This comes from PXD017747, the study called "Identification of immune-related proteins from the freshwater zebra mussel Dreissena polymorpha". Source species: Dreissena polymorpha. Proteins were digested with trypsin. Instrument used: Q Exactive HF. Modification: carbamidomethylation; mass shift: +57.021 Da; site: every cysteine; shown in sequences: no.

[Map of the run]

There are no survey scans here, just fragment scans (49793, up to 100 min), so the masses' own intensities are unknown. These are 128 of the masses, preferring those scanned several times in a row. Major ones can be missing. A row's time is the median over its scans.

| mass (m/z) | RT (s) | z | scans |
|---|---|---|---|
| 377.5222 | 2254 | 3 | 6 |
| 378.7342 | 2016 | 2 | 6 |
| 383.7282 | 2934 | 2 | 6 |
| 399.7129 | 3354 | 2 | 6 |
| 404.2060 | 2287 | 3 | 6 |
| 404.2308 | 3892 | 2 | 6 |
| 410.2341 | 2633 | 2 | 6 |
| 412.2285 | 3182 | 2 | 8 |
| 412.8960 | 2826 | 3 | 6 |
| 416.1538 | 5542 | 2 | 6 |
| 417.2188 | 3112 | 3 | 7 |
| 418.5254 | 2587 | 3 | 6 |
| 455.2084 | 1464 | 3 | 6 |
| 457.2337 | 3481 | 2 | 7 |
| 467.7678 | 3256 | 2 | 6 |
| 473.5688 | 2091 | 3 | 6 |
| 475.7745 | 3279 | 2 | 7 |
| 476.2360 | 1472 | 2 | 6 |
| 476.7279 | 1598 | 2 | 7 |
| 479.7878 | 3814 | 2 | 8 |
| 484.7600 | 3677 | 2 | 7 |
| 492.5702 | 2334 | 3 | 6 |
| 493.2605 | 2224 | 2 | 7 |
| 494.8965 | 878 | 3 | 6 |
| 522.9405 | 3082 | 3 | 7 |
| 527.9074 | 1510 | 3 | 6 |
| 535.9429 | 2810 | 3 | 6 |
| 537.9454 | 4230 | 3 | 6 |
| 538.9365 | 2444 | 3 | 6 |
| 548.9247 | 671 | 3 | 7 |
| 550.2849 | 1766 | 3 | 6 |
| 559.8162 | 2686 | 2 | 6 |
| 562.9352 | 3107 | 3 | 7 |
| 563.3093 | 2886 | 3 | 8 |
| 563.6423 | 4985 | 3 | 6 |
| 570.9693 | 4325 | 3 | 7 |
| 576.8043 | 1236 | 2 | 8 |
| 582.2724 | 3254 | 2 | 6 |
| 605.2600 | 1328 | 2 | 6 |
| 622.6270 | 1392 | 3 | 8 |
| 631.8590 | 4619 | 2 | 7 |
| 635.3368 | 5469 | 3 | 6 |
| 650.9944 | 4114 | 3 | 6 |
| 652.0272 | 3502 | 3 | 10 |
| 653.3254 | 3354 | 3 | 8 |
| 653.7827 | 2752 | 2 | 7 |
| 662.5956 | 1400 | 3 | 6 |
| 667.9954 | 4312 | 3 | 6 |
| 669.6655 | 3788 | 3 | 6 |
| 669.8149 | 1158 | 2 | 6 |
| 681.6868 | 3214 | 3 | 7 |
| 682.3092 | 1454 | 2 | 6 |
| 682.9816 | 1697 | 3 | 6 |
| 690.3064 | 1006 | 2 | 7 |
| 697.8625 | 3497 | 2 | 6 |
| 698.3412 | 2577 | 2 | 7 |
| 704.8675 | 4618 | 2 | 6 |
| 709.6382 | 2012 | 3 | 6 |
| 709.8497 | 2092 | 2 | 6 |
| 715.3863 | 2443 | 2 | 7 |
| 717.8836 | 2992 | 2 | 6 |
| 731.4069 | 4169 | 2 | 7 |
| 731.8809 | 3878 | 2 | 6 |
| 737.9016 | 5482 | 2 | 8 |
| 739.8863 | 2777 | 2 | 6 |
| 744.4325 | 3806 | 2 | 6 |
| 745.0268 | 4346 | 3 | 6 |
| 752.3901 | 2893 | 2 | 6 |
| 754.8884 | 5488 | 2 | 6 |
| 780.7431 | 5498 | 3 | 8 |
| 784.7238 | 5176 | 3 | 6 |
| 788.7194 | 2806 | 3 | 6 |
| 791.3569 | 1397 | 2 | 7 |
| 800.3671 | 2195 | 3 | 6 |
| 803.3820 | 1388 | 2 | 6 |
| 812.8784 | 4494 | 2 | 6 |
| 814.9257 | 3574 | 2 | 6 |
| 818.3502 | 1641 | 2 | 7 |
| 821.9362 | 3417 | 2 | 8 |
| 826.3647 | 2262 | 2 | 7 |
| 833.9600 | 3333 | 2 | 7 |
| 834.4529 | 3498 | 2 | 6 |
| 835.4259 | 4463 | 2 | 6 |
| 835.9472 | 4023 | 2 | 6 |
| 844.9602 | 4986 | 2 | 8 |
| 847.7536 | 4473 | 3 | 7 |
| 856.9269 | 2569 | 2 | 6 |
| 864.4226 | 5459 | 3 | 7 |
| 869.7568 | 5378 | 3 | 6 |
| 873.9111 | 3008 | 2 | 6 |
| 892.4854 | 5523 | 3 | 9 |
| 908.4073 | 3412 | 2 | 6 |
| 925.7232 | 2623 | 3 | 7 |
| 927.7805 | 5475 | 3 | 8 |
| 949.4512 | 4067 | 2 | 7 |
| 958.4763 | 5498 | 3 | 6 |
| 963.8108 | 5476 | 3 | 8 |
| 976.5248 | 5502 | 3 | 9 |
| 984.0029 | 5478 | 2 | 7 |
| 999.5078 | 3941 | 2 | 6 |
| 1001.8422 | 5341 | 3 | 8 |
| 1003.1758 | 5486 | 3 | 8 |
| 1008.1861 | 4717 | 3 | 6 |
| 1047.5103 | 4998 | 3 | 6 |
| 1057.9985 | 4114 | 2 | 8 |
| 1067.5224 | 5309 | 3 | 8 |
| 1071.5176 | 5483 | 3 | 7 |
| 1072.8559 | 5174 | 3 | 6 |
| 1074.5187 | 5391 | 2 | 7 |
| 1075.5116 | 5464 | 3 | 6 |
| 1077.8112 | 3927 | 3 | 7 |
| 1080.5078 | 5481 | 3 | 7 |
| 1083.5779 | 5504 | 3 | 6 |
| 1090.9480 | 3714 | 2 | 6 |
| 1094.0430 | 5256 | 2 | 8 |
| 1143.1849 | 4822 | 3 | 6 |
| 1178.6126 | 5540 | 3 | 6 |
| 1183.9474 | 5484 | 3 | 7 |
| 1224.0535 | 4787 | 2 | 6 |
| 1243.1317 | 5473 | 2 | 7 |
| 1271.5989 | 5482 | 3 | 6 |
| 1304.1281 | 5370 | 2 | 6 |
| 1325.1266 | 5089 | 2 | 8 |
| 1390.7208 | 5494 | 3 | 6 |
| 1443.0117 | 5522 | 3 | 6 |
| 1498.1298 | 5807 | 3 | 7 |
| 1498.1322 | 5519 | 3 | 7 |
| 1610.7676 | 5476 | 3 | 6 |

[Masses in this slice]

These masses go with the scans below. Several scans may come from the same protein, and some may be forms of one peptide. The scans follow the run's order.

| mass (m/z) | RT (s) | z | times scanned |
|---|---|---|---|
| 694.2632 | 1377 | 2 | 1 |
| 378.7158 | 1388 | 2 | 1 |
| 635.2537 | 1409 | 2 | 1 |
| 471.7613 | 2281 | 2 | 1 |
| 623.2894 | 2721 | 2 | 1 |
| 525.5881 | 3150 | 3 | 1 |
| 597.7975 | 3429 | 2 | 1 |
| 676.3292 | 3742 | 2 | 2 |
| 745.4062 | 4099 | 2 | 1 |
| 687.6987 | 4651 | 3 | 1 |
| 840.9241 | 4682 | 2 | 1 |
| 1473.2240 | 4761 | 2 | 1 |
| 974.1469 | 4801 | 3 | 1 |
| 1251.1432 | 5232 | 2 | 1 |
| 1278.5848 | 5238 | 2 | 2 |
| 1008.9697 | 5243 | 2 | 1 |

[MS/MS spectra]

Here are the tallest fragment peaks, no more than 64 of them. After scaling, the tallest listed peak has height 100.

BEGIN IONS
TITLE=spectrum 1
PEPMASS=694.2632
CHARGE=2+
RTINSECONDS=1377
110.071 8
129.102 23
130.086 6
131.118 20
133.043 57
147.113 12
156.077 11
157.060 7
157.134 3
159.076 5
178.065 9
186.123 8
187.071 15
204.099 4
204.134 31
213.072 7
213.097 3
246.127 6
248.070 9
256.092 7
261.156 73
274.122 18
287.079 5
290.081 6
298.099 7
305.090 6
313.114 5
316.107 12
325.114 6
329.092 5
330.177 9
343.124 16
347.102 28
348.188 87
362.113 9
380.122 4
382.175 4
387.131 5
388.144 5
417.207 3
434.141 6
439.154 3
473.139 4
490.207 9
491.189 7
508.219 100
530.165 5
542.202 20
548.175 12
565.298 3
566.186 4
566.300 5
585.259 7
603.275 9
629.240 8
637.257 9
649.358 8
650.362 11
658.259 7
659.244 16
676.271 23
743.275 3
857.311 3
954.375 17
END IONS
Sequences that fit:
1. LCCPNNSPECH [good, 90%]
From: Uncharacterized protein (DPMN_119458, A0A9D4GJC3)
Peaks accounted for:
| m/z | ion |
|---|---|
| 110.071 | immonium H |
| 133.043 | immonium C(cam) |
| 156.077 | y1 |
| 246.127 | a2 |
| 274.122 | b2 |
| 298.099 | y2-H2O |
| 316.107 | y2 |
| 542.202 | y4 |
| 629.240 | y5 |
| 743.275 | y6 |
| 857.311 | y7 |
| 954.375 | y8 |

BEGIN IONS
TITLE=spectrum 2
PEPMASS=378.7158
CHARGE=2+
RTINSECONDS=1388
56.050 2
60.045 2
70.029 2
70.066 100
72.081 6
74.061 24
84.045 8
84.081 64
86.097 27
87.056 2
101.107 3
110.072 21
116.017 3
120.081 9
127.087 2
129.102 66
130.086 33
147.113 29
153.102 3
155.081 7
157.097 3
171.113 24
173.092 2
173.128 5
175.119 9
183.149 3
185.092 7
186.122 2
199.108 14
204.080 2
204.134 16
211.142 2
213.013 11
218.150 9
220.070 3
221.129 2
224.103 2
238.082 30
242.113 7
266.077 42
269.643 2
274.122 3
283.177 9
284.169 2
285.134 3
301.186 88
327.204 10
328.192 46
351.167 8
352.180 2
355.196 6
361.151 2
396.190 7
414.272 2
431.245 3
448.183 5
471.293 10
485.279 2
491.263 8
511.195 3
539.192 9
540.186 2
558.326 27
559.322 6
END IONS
Sequences that fit:
1. TPSGLPGK [firm, 99%]
From: Uncharacterized protein (DPMN_064730, A0A9D4CCR3)
Peaks accounted for:
| m/z | ion |
|---|---|
| 60.045 | immonium S |
| 70.066 | immonium P |
| 74.061 | a1 |
| 84.081 | immonium K-NH3 |
| 86.097 | immonium L/I |
| 101.107 | immonium K |
| 127.087 | internal PG-CO |
| 129.102 | y1-H2O |
| 130.086 | y1-NH3 |
| 147.113 | y1 |
| 155.081 | internal PG |
| 157.097 | internal PS-CO |
| 171.113 | a2 |
| 183.149 | internal LP-CO |
| 185.092 | internal PS |
| 186.122 | y2-H2O |
| 199.108 | b2 |
| 204.134 | y2 |
| 211.142 | internal LP |
| 224.103 | internal PSG-H2O |
| 242.113 | internal PSG |
| 283.177 | y3-H2O |
| 301.186 | y3 |
| 328.192 | y7++ |
| 355.196 | internal PSGL |
| 414.272 | y4 |
| 471.293 | y5 |
| 558.326 | y6 |

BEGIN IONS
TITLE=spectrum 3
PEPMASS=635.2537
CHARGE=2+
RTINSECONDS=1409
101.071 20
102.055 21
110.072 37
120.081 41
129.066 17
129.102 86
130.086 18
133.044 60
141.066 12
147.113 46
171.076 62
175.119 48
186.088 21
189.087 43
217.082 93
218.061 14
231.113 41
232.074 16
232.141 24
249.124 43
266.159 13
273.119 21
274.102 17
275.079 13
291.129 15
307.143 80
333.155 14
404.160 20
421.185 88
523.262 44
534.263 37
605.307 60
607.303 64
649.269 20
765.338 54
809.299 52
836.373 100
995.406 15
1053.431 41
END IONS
Sequences that fit:
1. TDGCACALNCK [firm, 99%]
From: Uncharacterized protein (DPMN_119458, A0A9D4GJC3)
Peaks accounted for:
| m/z | ion |
|---|---|
| 129.102 | y1-H2O |
| 130.086 | y1-NH3 |
| 133.044 | immonium C(cam) |
| 147.113 | y1 |
| 189.087 | a2 |
| 217.082 | b2 |
| 218.061 | internal GC |
| 232.074 | internal CA |
| 274.102 | b3 |
| 275.079 | internal NC |
| 307.143 | y2 |
| 404.160 | y3-NH3 |
| 421.185 | y3 |
| 605.307 | y5 |
| 765.338 | y6 |
| 836.373 | y7 |
| 1053.431 | y9 |

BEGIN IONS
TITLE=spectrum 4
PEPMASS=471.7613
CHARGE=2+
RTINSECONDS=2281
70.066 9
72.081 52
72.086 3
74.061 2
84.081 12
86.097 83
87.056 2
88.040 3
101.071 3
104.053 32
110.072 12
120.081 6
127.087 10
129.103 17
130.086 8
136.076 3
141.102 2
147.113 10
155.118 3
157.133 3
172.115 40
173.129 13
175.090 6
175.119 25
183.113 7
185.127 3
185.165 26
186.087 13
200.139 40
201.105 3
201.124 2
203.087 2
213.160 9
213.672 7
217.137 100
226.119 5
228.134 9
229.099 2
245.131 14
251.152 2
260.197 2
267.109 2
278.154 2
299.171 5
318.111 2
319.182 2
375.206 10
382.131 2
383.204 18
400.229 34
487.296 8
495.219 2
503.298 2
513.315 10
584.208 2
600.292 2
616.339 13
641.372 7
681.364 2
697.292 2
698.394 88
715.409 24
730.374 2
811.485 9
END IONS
Sequences that fit:
1. MIGQIPQR [firm, 98%]
From: Uncharacterized protein (DPMN_064730, A0A9D4CCR3)
Peaks accounted for:
| m/z | ion |
|---|---|
| 70.066 | immonium P |
| 86.097 | immonium L/I |
| 101.071 | immonium Q |
| 104.053 | immonium M |
| 175.119 | y1 |
| 186.087 | internal GQ |
| 217.137 | a2 |
| 226.119 | internal PQ |
| 245.131 | b2 |
| 299.171 | internal IGQ |
| 383.204 | y3-NH3 |
| 400.229 | y3 |
| 513.315 | y4 |
| 641.372 | y5 |
| 681.364 | y6-NH3 |
| 698.394 | y6 |
| 811.485 | y7 |

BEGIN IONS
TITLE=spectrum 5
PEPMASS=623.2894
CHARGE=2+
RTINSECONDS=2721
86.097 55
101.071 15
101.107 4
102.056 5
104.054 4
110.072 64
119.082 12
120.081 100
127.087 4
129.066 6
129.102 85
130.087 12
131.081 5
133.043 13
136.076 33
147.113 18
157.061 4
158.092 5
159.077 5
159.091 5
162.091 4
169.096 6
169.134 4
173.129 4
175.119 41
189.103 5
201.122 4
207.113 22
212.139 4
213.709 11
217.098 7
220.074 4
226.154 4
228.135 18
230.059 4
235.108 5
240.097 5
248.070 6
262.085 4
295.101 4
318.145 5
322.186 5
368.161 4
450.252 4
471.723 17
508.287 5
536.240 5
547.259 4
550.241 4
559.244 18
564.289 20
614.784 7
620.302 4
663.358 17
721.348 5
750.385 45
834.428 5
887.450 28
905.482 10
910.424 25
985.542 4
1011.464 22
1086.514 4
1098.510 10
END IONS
Sequences that fit:
1. FSTCSVNQFR [firm, 99%]
From: Peptidase M12B domain-containing protein (DPMN_161699, A0A9D4IRC1)
Peaks accounted for:
| m/z | ion |
|---|---|
| 101.071 | immonium Q |
| 120.081 | immonium F |
| 133.043 | immonium C(cam) |
| 158.092 | y1-NH3 |
| 175.119 | y1 |
| 207.113 | a2 |
| 217.098 | b2-H2O |
| 235.108 | b2 |
| 318.145 | b3-H2O |
| 322.186 | y2 |
| 450.252 | y3 |
| 547.259 | y4-NH3 |
| 564.289 | y4 |
| 614.784 | precursor-NH3++ |
| 663.358 | y5 |
| 750.385 | y6 |
| 910.424 | y7 |
| 1011.464 | y8 |
| 1098.510 | y9 |

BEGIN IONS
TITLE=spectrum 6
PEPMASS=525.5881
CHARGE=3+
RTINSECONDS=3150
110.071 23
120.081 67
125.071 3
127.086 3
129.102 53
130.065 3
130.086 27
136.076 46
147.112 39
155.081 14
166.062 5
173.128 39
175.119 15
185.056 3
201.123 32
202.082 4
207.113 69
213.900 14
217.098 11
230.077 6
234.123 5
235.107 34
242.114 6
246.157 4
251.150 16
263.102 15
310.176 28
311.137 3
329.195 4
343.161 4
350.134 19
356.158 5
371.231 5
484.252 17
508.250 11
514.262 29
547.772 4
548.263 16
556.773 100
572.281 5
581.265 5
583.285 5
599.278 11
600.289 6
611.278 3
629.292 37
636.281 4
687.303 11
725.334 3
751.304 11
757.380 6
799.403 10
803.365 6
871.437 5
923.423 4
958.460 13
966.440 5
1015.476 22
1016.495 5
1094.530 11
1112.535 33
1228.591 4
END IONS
Sequences that fit:
1. ISFDPGSNKN[+0.9840]GFYK [firm, 99%]
From: Macroglobulin domain-containing protein (DPMN_187125, A0A9D4DNF5)
Peaks accounted for:
| m/z | ion |
|---|---|
| 120.081 | immonium F |
| 127.086 | internal PG-CO |
| 129.102 | y1-H2O |
| 130.086 | y1-NH3 |
| 136.076 | immonium Y |
| 147.112 | y1 |
| 155.081 | internal PG |
| 173.128 | a2 |
| 201.123 | b2 |
| 202.082 | internal SN |
| 207.113 | internal SF-CO |
| 217.098 | internal SF-H2O |
| 235.107 | internal SF |
| 242.114 | internal PGS |
| 263.102 | internal FD |
| 310.176 | y2 |
| 311.137 | internal FY |
| 350.134 | internal SFD |
| 356.158 | internal PGSN |
| 484.252 | internal PGSNK |
| 508.250 | y9++ |
| 514.262 | y4 |
| 547.772 | y10-H2O++ |
| 548.263 | y10-NH3++ |
| 556.773 | y10++ |
| 599.278 | b6-H2O |
| 629.292 | y5 |
| 757.380 | y6 |
| 871.437 | y7 |
| 958.460 | y8 |
| 1015.476 | y9 |
| 1094.530 | y10-H2O |
| 1112.535 | y10 |

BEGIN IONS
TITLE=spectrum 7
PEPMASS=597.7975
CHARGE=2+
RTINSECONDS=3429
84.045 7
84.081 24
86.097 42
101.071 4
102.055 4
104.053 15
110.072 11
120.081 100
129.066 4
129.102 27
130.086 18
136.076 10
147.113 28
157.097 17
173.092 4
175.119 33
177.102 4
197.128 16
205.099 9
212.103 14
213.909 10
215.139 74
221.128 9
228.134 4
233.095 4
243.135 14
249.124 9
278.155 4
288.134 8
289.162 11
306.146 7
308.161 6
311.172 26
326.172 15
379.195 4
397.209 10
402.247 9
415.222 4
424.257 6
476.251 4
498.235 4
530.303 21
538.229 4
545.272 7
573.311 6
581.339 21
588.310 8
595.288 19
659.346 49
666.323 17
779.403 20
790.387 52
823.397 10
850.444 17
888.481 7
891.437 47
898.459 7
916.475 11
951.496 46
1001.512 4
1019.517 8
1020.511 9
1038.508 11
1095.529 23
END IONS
Sequences that fit:
1. VGFTMEQLNR [good, 90%]
From: Uncharacterized protein (DPMN_064730, A0A9D4CCR3)
Peaks accounted for:
| m/z | ion |
|---|---|
| 84.045 | immonium E-H2O |
| 86.097 | immonium L/I |
| 101.071 | immonium Q |
| 102.055 | immonium E |
| 104.053 | immonium M |
| 120.081 | immonium F |
| 129.102 | a2 |
| 157.097 | b2 |
| 175.119 | y1 |
| 177.102 | internal GF-CO |
| 205.099 | internal GF |
| 221.128 | internal FT-CO |
| 228.134 | internal LN |
| 233.095 | internal TM |
| 249.124 | internal FT |
| 288.134 | internal GFT-H2O |
| 289.162 | y2 |
| 306.146 | internal GFT |
| 402.247 | y3 |
| 530.303 | y4 |
| 659.346 | y5 |
| 790.387 | y6 |
| 891.437 | y7 |
| 1038.508 | y8 |
| 1095.529 | y9 |

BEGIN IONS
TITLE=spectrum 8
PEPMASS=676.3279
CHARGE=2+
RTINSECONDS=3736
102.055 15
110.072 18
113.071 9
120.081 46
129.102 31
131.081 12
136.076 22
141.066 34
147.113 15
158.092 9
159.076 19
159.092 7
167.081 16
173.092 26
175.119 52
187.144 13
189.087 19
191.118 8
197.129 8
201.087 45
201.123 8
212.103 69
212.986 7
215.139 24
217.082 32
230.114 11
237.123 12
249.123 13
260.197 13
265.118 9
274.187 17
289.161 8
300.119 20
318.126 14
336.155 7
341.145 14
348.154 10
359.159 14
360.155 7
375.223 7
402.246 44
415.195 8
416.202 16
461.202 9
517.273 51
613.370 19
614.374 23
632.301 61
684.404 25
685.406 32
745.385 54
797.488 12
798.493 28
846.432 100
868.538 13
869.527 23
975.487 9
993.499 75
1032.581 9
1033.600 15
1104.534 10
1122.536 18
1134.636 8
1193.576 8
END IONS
Sequences that fit:
1. GTAEFTIDDLNR [firm, 99%]
From: Uncharacterized protein (DPMN_064730, A0A9D4CCR3)
Peaks accounted for:
| m/z | ion |
|---|---|
| 102.055 | immonium E |
| 120.081 | immonium F |
| 131.081 | a2 |
| 141.066 | b2-H2O |
| 158.092 | y1-NH3 |
| 159.076 | b2 |
| 173.092 | internal TA |
| 175.119 | y1 |
| 187.144 | internal TI-CO |
| 197.129 | internal TI-H2O |
| 201.087 | internal AE |
| 212.103 | b3-H2O |
| 215.139 | internal TI |
| 230.114 | b3 |
| 249.123 | internal FT |
| 289.161 | y2 |
| 341.145 | b4-H2O |
| 348.154 | internal AEF |
| 359.159 | b4 |
| 402.246 | y3 |
| 517.273 | y4 |
| 632.301 | y5 |
| 745.385 | y6 |
| 846.432 | y7 |
| 975.487 | y8-H2O |
| 993.499 | y8 |
| 1104.534 | y9-H2O |
| 1122.536 | y9 |
| 1193.576 | y10 |

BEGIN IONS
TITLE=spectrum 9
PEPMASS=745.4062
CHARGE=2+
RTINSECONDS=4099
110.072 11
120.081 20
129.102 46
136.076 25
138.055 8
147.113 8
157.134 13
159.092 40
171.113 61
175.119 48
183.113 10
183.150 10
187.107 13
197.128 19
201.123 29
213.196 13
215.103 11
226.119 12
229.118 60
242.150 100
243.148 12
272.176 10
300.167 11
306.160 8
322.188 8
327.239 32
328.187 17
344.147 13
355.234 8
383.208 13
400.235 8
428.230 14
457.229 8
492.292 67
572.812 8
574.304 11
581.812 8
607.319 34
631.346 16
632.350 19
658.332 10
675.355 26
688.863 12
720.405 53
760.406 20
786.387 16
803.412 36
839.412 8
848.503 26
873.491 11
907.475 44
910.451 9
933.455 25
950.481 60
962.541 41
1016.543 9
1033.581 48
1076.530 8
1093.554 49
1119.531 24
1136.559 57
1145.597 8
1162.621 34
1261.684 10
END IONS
Sequences that fit:
1. LDVEANKLDGLFR [fair, 75%]
Peaks accounted for:
| m/z | ion |
|---|---|
| 120.081 | immonium F |
| 175.119 | y1 |
| 201.123 | a2 |
| 229.118 | b2 |
| 322.188 | y2 |
| 328.187 | b3 |
| 344.147 | internal DVE |
| 457.229 | b4 |
| 492.292 | y4 |
| 572.812 | y10-H2O++ |
| 581.812 | y10++ |
| 607.319 | y5 |
| 631.346 | y11++ |
| 688.863 | y12++ |
| 720.405 | y6 |
| 848.503 | y7 |
| 962.541 | y8 |
| 1016.543 | y9-NH3 |
| 1033.581 | y9 |
| 1145.597 | y10-NH3 |
| 1162.621 | y10 |
| 1261.684 | y11 |

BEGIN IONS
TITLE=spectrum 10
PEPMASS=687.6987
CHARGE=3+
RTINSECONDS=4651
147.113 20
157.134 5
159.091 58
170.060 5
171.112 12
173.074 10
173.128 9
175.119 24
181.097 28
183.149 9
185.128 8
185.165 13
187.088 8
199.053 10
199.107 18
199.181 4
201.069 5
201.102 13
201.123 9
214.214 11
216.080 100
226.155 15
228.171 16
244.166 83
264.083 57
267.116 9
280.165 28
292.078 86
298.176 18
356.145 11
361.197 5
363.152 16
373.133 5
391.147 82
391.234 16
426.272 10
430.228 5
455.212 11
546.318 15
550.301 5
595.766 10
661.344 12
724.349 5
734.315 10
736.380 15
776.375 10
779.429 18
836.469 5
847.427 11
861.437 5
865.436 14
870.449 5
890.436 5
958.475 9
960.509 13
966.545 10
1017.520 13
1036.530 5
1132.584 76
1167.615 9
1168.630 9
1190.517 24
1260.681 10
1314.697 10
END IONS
Sequences that fit:
1. CMVLPTVKPEEVSSLFPK [good, 90%]
From: Thioredoxin domain-containing protein (DPMN_148507, A0A9D4F9Z3)
Peaks accounted for:
| m/z | ion |
|---|---|
| 147.113 | y1 |
| 171.112 | internal PT-CO |
| 173.128 | internal TV-CO |
| 181.097 | internal PT-H2O |
| 199.107 | internal PT |
| 201.123 | internal TV |
| 226.155 | y2-H2O |
| 228.171 | internal VK |
| 244.166 | y2 |
| 264.083 | a2 |
| 280.165 | internal PTV-H2O |
| 292.078 | b2 |
| 298.176 | internal PTV |
| 356.145 | internal PEE |
| 363.152 | a3 |
| 373.133 | b3-H2O |
| 391.147 | b3 |
| 391.234 | y3 |
| 426.272 | internal PTVK |
| 455.212 | internal PEEV |
| 779.429 | y14++ |
| 1017.520 | y9-H2O |
| 1132.584 | y10 |
| 1260.681 | y11 |

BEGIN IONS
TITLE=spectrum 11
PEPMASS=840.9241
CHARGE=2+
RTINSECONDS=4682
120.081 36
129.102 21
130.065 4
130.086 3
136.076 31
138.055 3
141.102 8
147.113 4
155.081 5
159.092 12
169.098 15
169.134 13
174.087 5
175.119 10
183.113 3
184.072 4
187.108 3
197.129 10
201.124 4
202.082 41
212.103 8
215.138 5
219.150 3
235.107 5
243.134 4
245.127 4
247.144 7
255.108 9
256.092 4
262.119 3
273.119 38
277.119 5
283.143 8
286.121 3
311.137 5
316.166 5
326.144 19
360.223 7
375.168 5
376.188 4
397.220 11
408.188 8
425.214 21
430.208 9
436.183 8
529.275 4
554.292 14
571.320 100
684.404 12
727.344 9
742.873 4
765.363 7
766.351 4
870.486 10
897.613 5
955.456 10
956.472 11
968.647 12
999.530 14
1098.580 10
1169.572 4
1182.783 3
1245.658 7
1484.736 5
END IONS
Sequences that fit:
1. NSAYFVEWIPNNVK [firm, 99%]
From: Tubulin beta chain (DPMN_082856, A0A9D3Y8V0)
Peaks accounted for:
| m/z | ion |
|---|---|
| 120.081 | immonium F |
| 129.102 | y1-H2O |
| 130.086 | y1-NH3 |
| 136.076 | immonium Y |
| 147.113 | y1 |
| 159.092 | immonium W |
| 174.087 | a2 |
| 184.072 | b2-H2O |
| 202.082 | b2 |
| 212.103 | internal PN |
| 219.150 | internal FV-CO |
| 235.107 | internal AY |
| 245.127 | a3 |
| 247.144 | internal FV |
| 255.108 | b3-H2O |
| 256.092 | b3-NH3 |
| 273.119 | b3 |
| 283.143 | internal YF-CO |
| 311.137 | internal YF |
| 326.144 | internal PNN |
| 360.223 | y3 |
| 376.188 | internal FVE |
| 397.220 | internal WIP |
| 408.188 | a4 |
| 425.214 | internal PNNV |
| 436.183 | b4 |
| 554.292 | y5-NH3 |
| 571.320 | y5 |
| 684.404 | y6 |
| 870.486 | y7 |
| 999.530 | y8 |
| 1098.580 | y9 |
| 1245.658 | y10 |

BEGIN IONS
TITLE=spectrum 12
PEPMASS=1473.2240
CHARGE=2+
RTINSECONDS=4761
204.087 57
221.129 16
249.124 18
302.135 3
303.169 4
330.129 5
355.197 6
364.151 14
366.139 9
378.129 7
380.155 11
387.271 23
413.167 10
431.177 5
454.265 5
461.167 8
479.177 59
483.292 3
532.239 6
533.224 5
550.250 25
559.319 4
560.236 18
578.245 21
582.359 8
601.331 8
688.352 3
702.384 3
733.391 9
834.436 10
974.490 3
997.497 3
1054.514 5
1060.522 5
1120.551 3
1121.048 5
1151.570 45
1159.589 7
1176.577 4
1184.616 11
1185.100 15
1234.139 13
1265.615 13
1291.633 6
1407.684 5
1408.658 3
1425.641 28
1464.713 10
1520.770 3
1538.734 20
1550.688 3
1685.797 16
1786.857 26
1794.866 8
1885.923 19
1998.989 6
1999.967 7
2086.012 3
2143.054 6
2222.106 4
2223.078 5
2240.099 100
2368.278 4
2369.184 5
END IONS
Sequences that fit:
1. TFDDVKPGSIVTFICNPGYTSSGDLVR [firm, 99%]
From: Sushi domain-containing protein (DPMN_100300, A0A9D4LH93)
Peaks accounted for:
| m/z | ion |
|---|---|
| 221.129 | a2 |
| 249.124 | b2 |
| 330.129 | internal DDV |
| 355.197 | internal PGSI |
| 364.151 | b3 |
| 378.129 | internal FDD |
| 387.271 | y3 |
| 454.265 | internal PGSIV |
| 461.167 | b4-H2O |
| 479.177 | b4 |
| 550.250 | a5 |
| 559.319 | y5 |
| 560.236 | b5-H2O |
| 578.245 | b5 |
| 733.391 | y7 |
| 834.436 | y8 |
| 997.497 | y9 |
| 1054.514 | y10 |
| 1060.522 | b10 |
| 1120.551 | y21++ |
| 1121.048 | y21++ iso1 |
| 1151.570 | y11 |
| 1159.589 | b11 |
| 1184.616 | y22++ |
| 1234.139 | y23++ |
| 1265.615 | y12 |
| 1291.633 | y24++ |
| 1425.641 | y13 |
| 1464.713 | precursor-NH3++ |
| 1520.770 | b14 |
| 1538.734 | y14 |
| 1685.797 | y15 |
| 1786.857 | y16 |
| 1794.866 | b16 |
| 1885.923 | y17 |
| 1998.989 | y18 |
| 2086.012 | y19 |
| 2143.054 | y20 |
| 2222.106 | y21-H2O |
| 2223.078 | y21-NH3 |
| 2240.099 | y21 |

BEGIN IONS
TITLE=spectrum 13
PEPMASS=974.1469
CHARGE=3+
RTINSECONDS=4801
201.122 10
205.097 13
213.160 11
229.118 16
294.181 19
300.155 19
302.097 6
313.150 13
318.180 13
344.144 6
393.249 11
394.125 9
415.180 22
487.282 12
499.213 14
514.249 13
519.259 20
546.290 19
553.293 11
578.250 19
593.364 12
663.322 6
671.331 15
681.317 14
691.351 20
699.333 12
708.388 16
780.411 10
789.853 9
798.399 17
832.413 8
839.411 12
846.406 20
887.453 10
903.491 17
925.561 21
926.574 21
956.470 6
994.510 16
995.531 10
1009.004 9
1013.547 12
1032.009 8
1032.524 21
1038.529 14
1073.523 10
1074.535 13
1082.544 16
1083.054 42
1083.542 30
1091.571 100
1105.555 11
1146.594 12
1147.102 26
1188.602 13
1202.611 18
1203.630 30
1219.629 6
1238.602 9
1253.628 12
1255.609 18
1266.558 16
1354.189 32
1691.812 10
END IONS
Sequences that fit:
1. ALDDYLADKSYIEGFQPSQADTVVFK [good, 90%]
From: Elongation factor 1-beta (DPMN_161262, A0A9D4ERV9)
Peaks accounted for:
| m/z | ion |
|---|---|
| 294.181 | y2 |
| 300.155 | b3 |
| 313.150 | internal QPS |
| 344.144 | internal LDD |
| 393.249 | y3 |
| 394.125 | internal DDY |
| 415.180 | b4 |
| 499.213 | internal PSQAD |
| 546.290 | y10++ |
| 578.250 | b5 |
| 593.364 | y5 |
| 708.388 | y6 |
| 994.510 | y9 |
| 1091.571 | y10 |
| 1202.611 | y11-NH3 |
| 1219.629 | y11 |
| 1253.628 | y22++ |

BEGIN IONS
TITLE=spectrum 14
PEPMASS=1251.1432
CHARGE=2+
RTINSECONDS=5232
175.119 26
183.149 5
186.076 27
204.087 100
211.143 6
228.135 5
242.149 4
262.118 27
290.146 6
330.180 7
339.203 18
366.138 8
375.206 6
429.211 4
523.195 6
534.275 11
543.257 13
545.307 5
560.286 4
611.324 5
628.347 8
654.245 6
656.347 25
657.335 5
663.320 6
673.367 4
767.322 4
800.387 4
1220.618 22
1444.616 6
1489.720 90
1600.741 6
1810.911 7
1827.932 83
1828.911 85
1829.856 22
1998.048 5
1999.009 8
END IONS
Sequences that fit:
1. FNLQGLPLQPGDTELTIEMIDR isolated at M+1 [firm, 98%]
From: Uncharacterized protein (DPMN_064730, A0A9D4CCR3)
Peaks accounted for:
| m/z | ion |
|---|---|
| 175.119 | y1 |
| 183.149 | internal LP-CO |
| 211.143 | internal LP |
| 228.135 | internal NL |
| 242.149 | internal LQ |
| 262.118 | b2 |
| 290.146 | y2 |
| 339.203 | internal PLQ |
| 375.206 | b3 |
| 534.275 | y4 |
| 543.257 | b5-NH3 |
| 560.286 | b5 |
| 656.347 | b6-NH3 |
| 663.320 | y5 |
| 673.367 | b6 |
| 800.387 | y14-H2O++ |
| 1220.618 | y10 |
| 1489.720 | y13 |
| 1600.741 | y14-NH3 |
| 1810.911 | y16-NH3 |
| 1827.932 | y16 |
| 1998.048 | y18 |

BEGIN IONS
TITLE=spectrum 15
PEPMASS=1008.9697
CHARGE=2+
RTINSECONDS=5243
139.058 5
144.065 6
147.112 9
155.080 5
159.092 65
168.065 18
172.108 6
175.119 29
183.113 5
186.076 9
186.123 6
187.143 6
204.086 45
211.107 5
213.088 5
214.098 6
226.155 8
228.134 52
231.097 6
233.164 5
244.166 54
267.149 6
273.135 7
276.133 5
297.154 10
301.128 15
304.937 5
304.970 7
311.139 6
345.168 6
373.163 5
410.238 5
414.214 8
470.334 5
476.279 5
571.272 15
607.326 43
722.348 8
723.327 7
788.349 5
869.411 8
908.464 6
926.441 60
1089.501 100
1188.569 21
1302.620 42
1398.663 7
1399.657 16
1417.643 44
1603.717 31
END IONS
Sequences that fit:
1. INWWDNVYGFDMSTIR [firm, 99%]
From: type I protein arginine methyltransferase (DPMN_001207, A0A9D4MKI6)
Peaks accounted for:
| m/z | ion |
|---|---|
| 159.092 | immonium W |
| 175.119 | y1 |
| 211.107 | b2-NH3 |
| 228.134 | b2 |
| 273.135 | internal NW-CO |
| 301.128 | internal NW |
| 345.168 | internal WW-CO |
| 373.163 | internal WW |
| 414.214 | b3 |
| 476.279 | y4 |
| 607.326 | y5 |
| 722.348 | y6 |
| 869.411 | y7 |
| 926.441 | y8 |
| 1089.501 | y9 |
| 1188.569 | y10 |
| 1302.620 | y11 |
| 1417.643 | y12 |
| 1603.717 | y13 |

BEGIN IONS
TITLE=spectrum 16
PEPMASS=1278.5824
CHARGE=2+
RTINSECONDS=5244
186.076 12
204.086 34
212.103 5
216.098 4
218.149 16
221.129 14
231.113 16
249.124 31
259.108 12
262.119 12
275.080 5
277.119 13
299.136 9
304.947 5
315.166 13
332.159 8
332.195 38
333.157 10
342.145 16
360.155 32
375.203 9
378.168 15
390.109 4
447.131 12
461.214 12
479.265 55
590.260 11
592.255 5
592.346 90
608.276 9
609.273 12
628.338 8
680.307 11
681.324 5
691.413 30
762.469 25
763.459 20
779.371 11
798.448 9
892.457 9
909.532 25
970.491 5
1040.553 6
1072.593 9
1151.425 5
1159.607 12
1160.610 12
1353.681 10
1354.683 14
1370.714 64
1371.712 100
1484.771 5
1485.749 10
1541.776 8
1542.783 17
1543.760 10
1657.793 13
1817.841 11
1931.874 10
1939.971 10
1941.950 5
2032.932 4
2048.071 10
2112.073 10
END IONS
Sequences that fit:
1. EFTFTNCDGNPNSYFAVLFNAK [firm, 99%]
From: Sushi domain-containing protein (DPMN_100300, A0A9D4LH93)
Peaks accounted for:
| m/z | ion |
|---|---|
| 212.103 | internal NP |
| 216.098 | internal TN |
| 218.149 | y2 |
| 249.124 | a2 |
| 259.108 | b2-H2O |
| 262.119 | internal FN |
| 275.080 | internal NC |
| 277.119 | b2 |
| 299.136 | internal PNS |
| 315.166 | y3-NH3 |
| 332.195 | y3 |
| 333.157 | internal FNA |
| 360.155 | b3-H2O |
| 375.203 | internal LFN |
| 378.168 | b3 |
| 390.109 | internal NCD |
| 447.131 | internal NCDG |
| 479.265 | y4 |
| 592.346 | y5 |
| 608.276 | b5-H2O |
| 609.273 | internal PNSYF |
| 628.338 | y11-H2O++ |
| 680.307 | internal PNSYFA |
| 691.413 | y6 |
| 909.532 | y8 |
| 1072.593 | y9 |
| 1159.607 | y10 |
| 1160.610 | y10 iso1 |
| 1353.681 | y12-NH3 |
| 1354.683 | y12-NH3 iso1 |
| 1370.714 | y12 |
| 1371.712 | y12 iso1 |
| 1484.771 | y13 |
| 1541.776 | y14 |

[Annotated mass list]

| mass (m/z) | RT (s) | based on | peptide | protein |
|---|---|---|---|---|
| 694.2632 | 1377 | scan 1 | LCCPNNSPECH | Uncharacterized protein (A0A9D4GJC3) |
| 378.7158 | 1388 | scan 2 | TPSGLPGK | Uncharacterized protein (A0A9D4CCR3) |
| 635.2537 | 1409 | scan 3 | TDGCACALNCK | Uncharacterized protein (A0A9D4GJC3) |
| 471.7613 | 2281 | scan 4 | MIGQIPQR | Uncharacterized protein (A0A9D4CCR3) |
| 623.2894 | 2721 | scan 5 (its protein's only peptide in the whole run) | FSTCSVNQFR | Peptidase M12B domain-containing protein (A0A9D4IRC1) (rests on one peptide) |
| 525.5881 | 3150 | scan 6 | ISFDPGSNKN[+0.9840]GFYK | Macroglobulin domain-containing protein (A0A9D4DNF5) |
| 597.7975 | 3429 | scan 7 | VGFTMEQLNR | Uncharacterized protein (A0A9D4CCR3) |
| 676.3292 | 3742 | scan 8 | GTAEFTIDDLNR | Uncharacterized protein (A0A9D4CCR3) |
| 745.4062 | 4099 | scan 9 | LDVEANKLDGLFR (uncertain) | - |
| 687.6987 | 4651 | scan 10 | CMVLPTVKPEEVSSLFPK | Thioredoxin domain-containing protein (A0A9D4F9Z3) |
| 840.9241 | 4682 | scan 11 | NSAYFVEWIPNNVK | Tubulin beta chain (A0A9D3Y8V0) |
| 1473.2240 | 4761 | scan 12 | TFDDVKPGSIVTFICNPGYTSSGDLVR | Sushi domain-containing protein (A0A9D4LH93) |
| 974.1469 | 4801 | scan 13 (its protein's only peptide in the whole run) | ALDDYLADKSYIEGFQPSQADTVVFK | Elongation factor 1-beta (A0A9D4ERV9) (rests on one peptide) |
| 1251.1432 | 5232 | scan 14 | FNLQGLPLQPGDTELTIEMIDR isolated at M+1 | Uncharacterized protein (A0A9D4CCR3) |
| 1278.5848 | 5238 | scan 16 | EFTFTNCDGNPNSYFAVLFNAK | Sushi domain-containing protein (A0A9D4LH93) |
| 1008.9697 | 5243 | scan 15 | INWWDNVYGFDMSTIR | type I protein arginine methyltransferase (A0A9D4MKI6) |

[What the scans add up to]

- Scans 1 and 3: 2 peptides of Uncharacterized protein (DPMN_119458, A0A9D4GJC3). These scans cover residues 27-37 and 54-64 of its 65 residues.
- Scans 2, 4, 7, 8 and 14: 5 peptides of Uncharacterized protein (DPMN_064730, A0A9D4CCR3). These scans cover residues 143-172, 180-191 and 298-315 of its 392 residues.
- Scans 12 and 16: 2 peptides of Sushi domain-containing protein (DPMN_100300, A0A9D4LH93). These scans cover residues 445-466 and 550-576 of its 611 residues.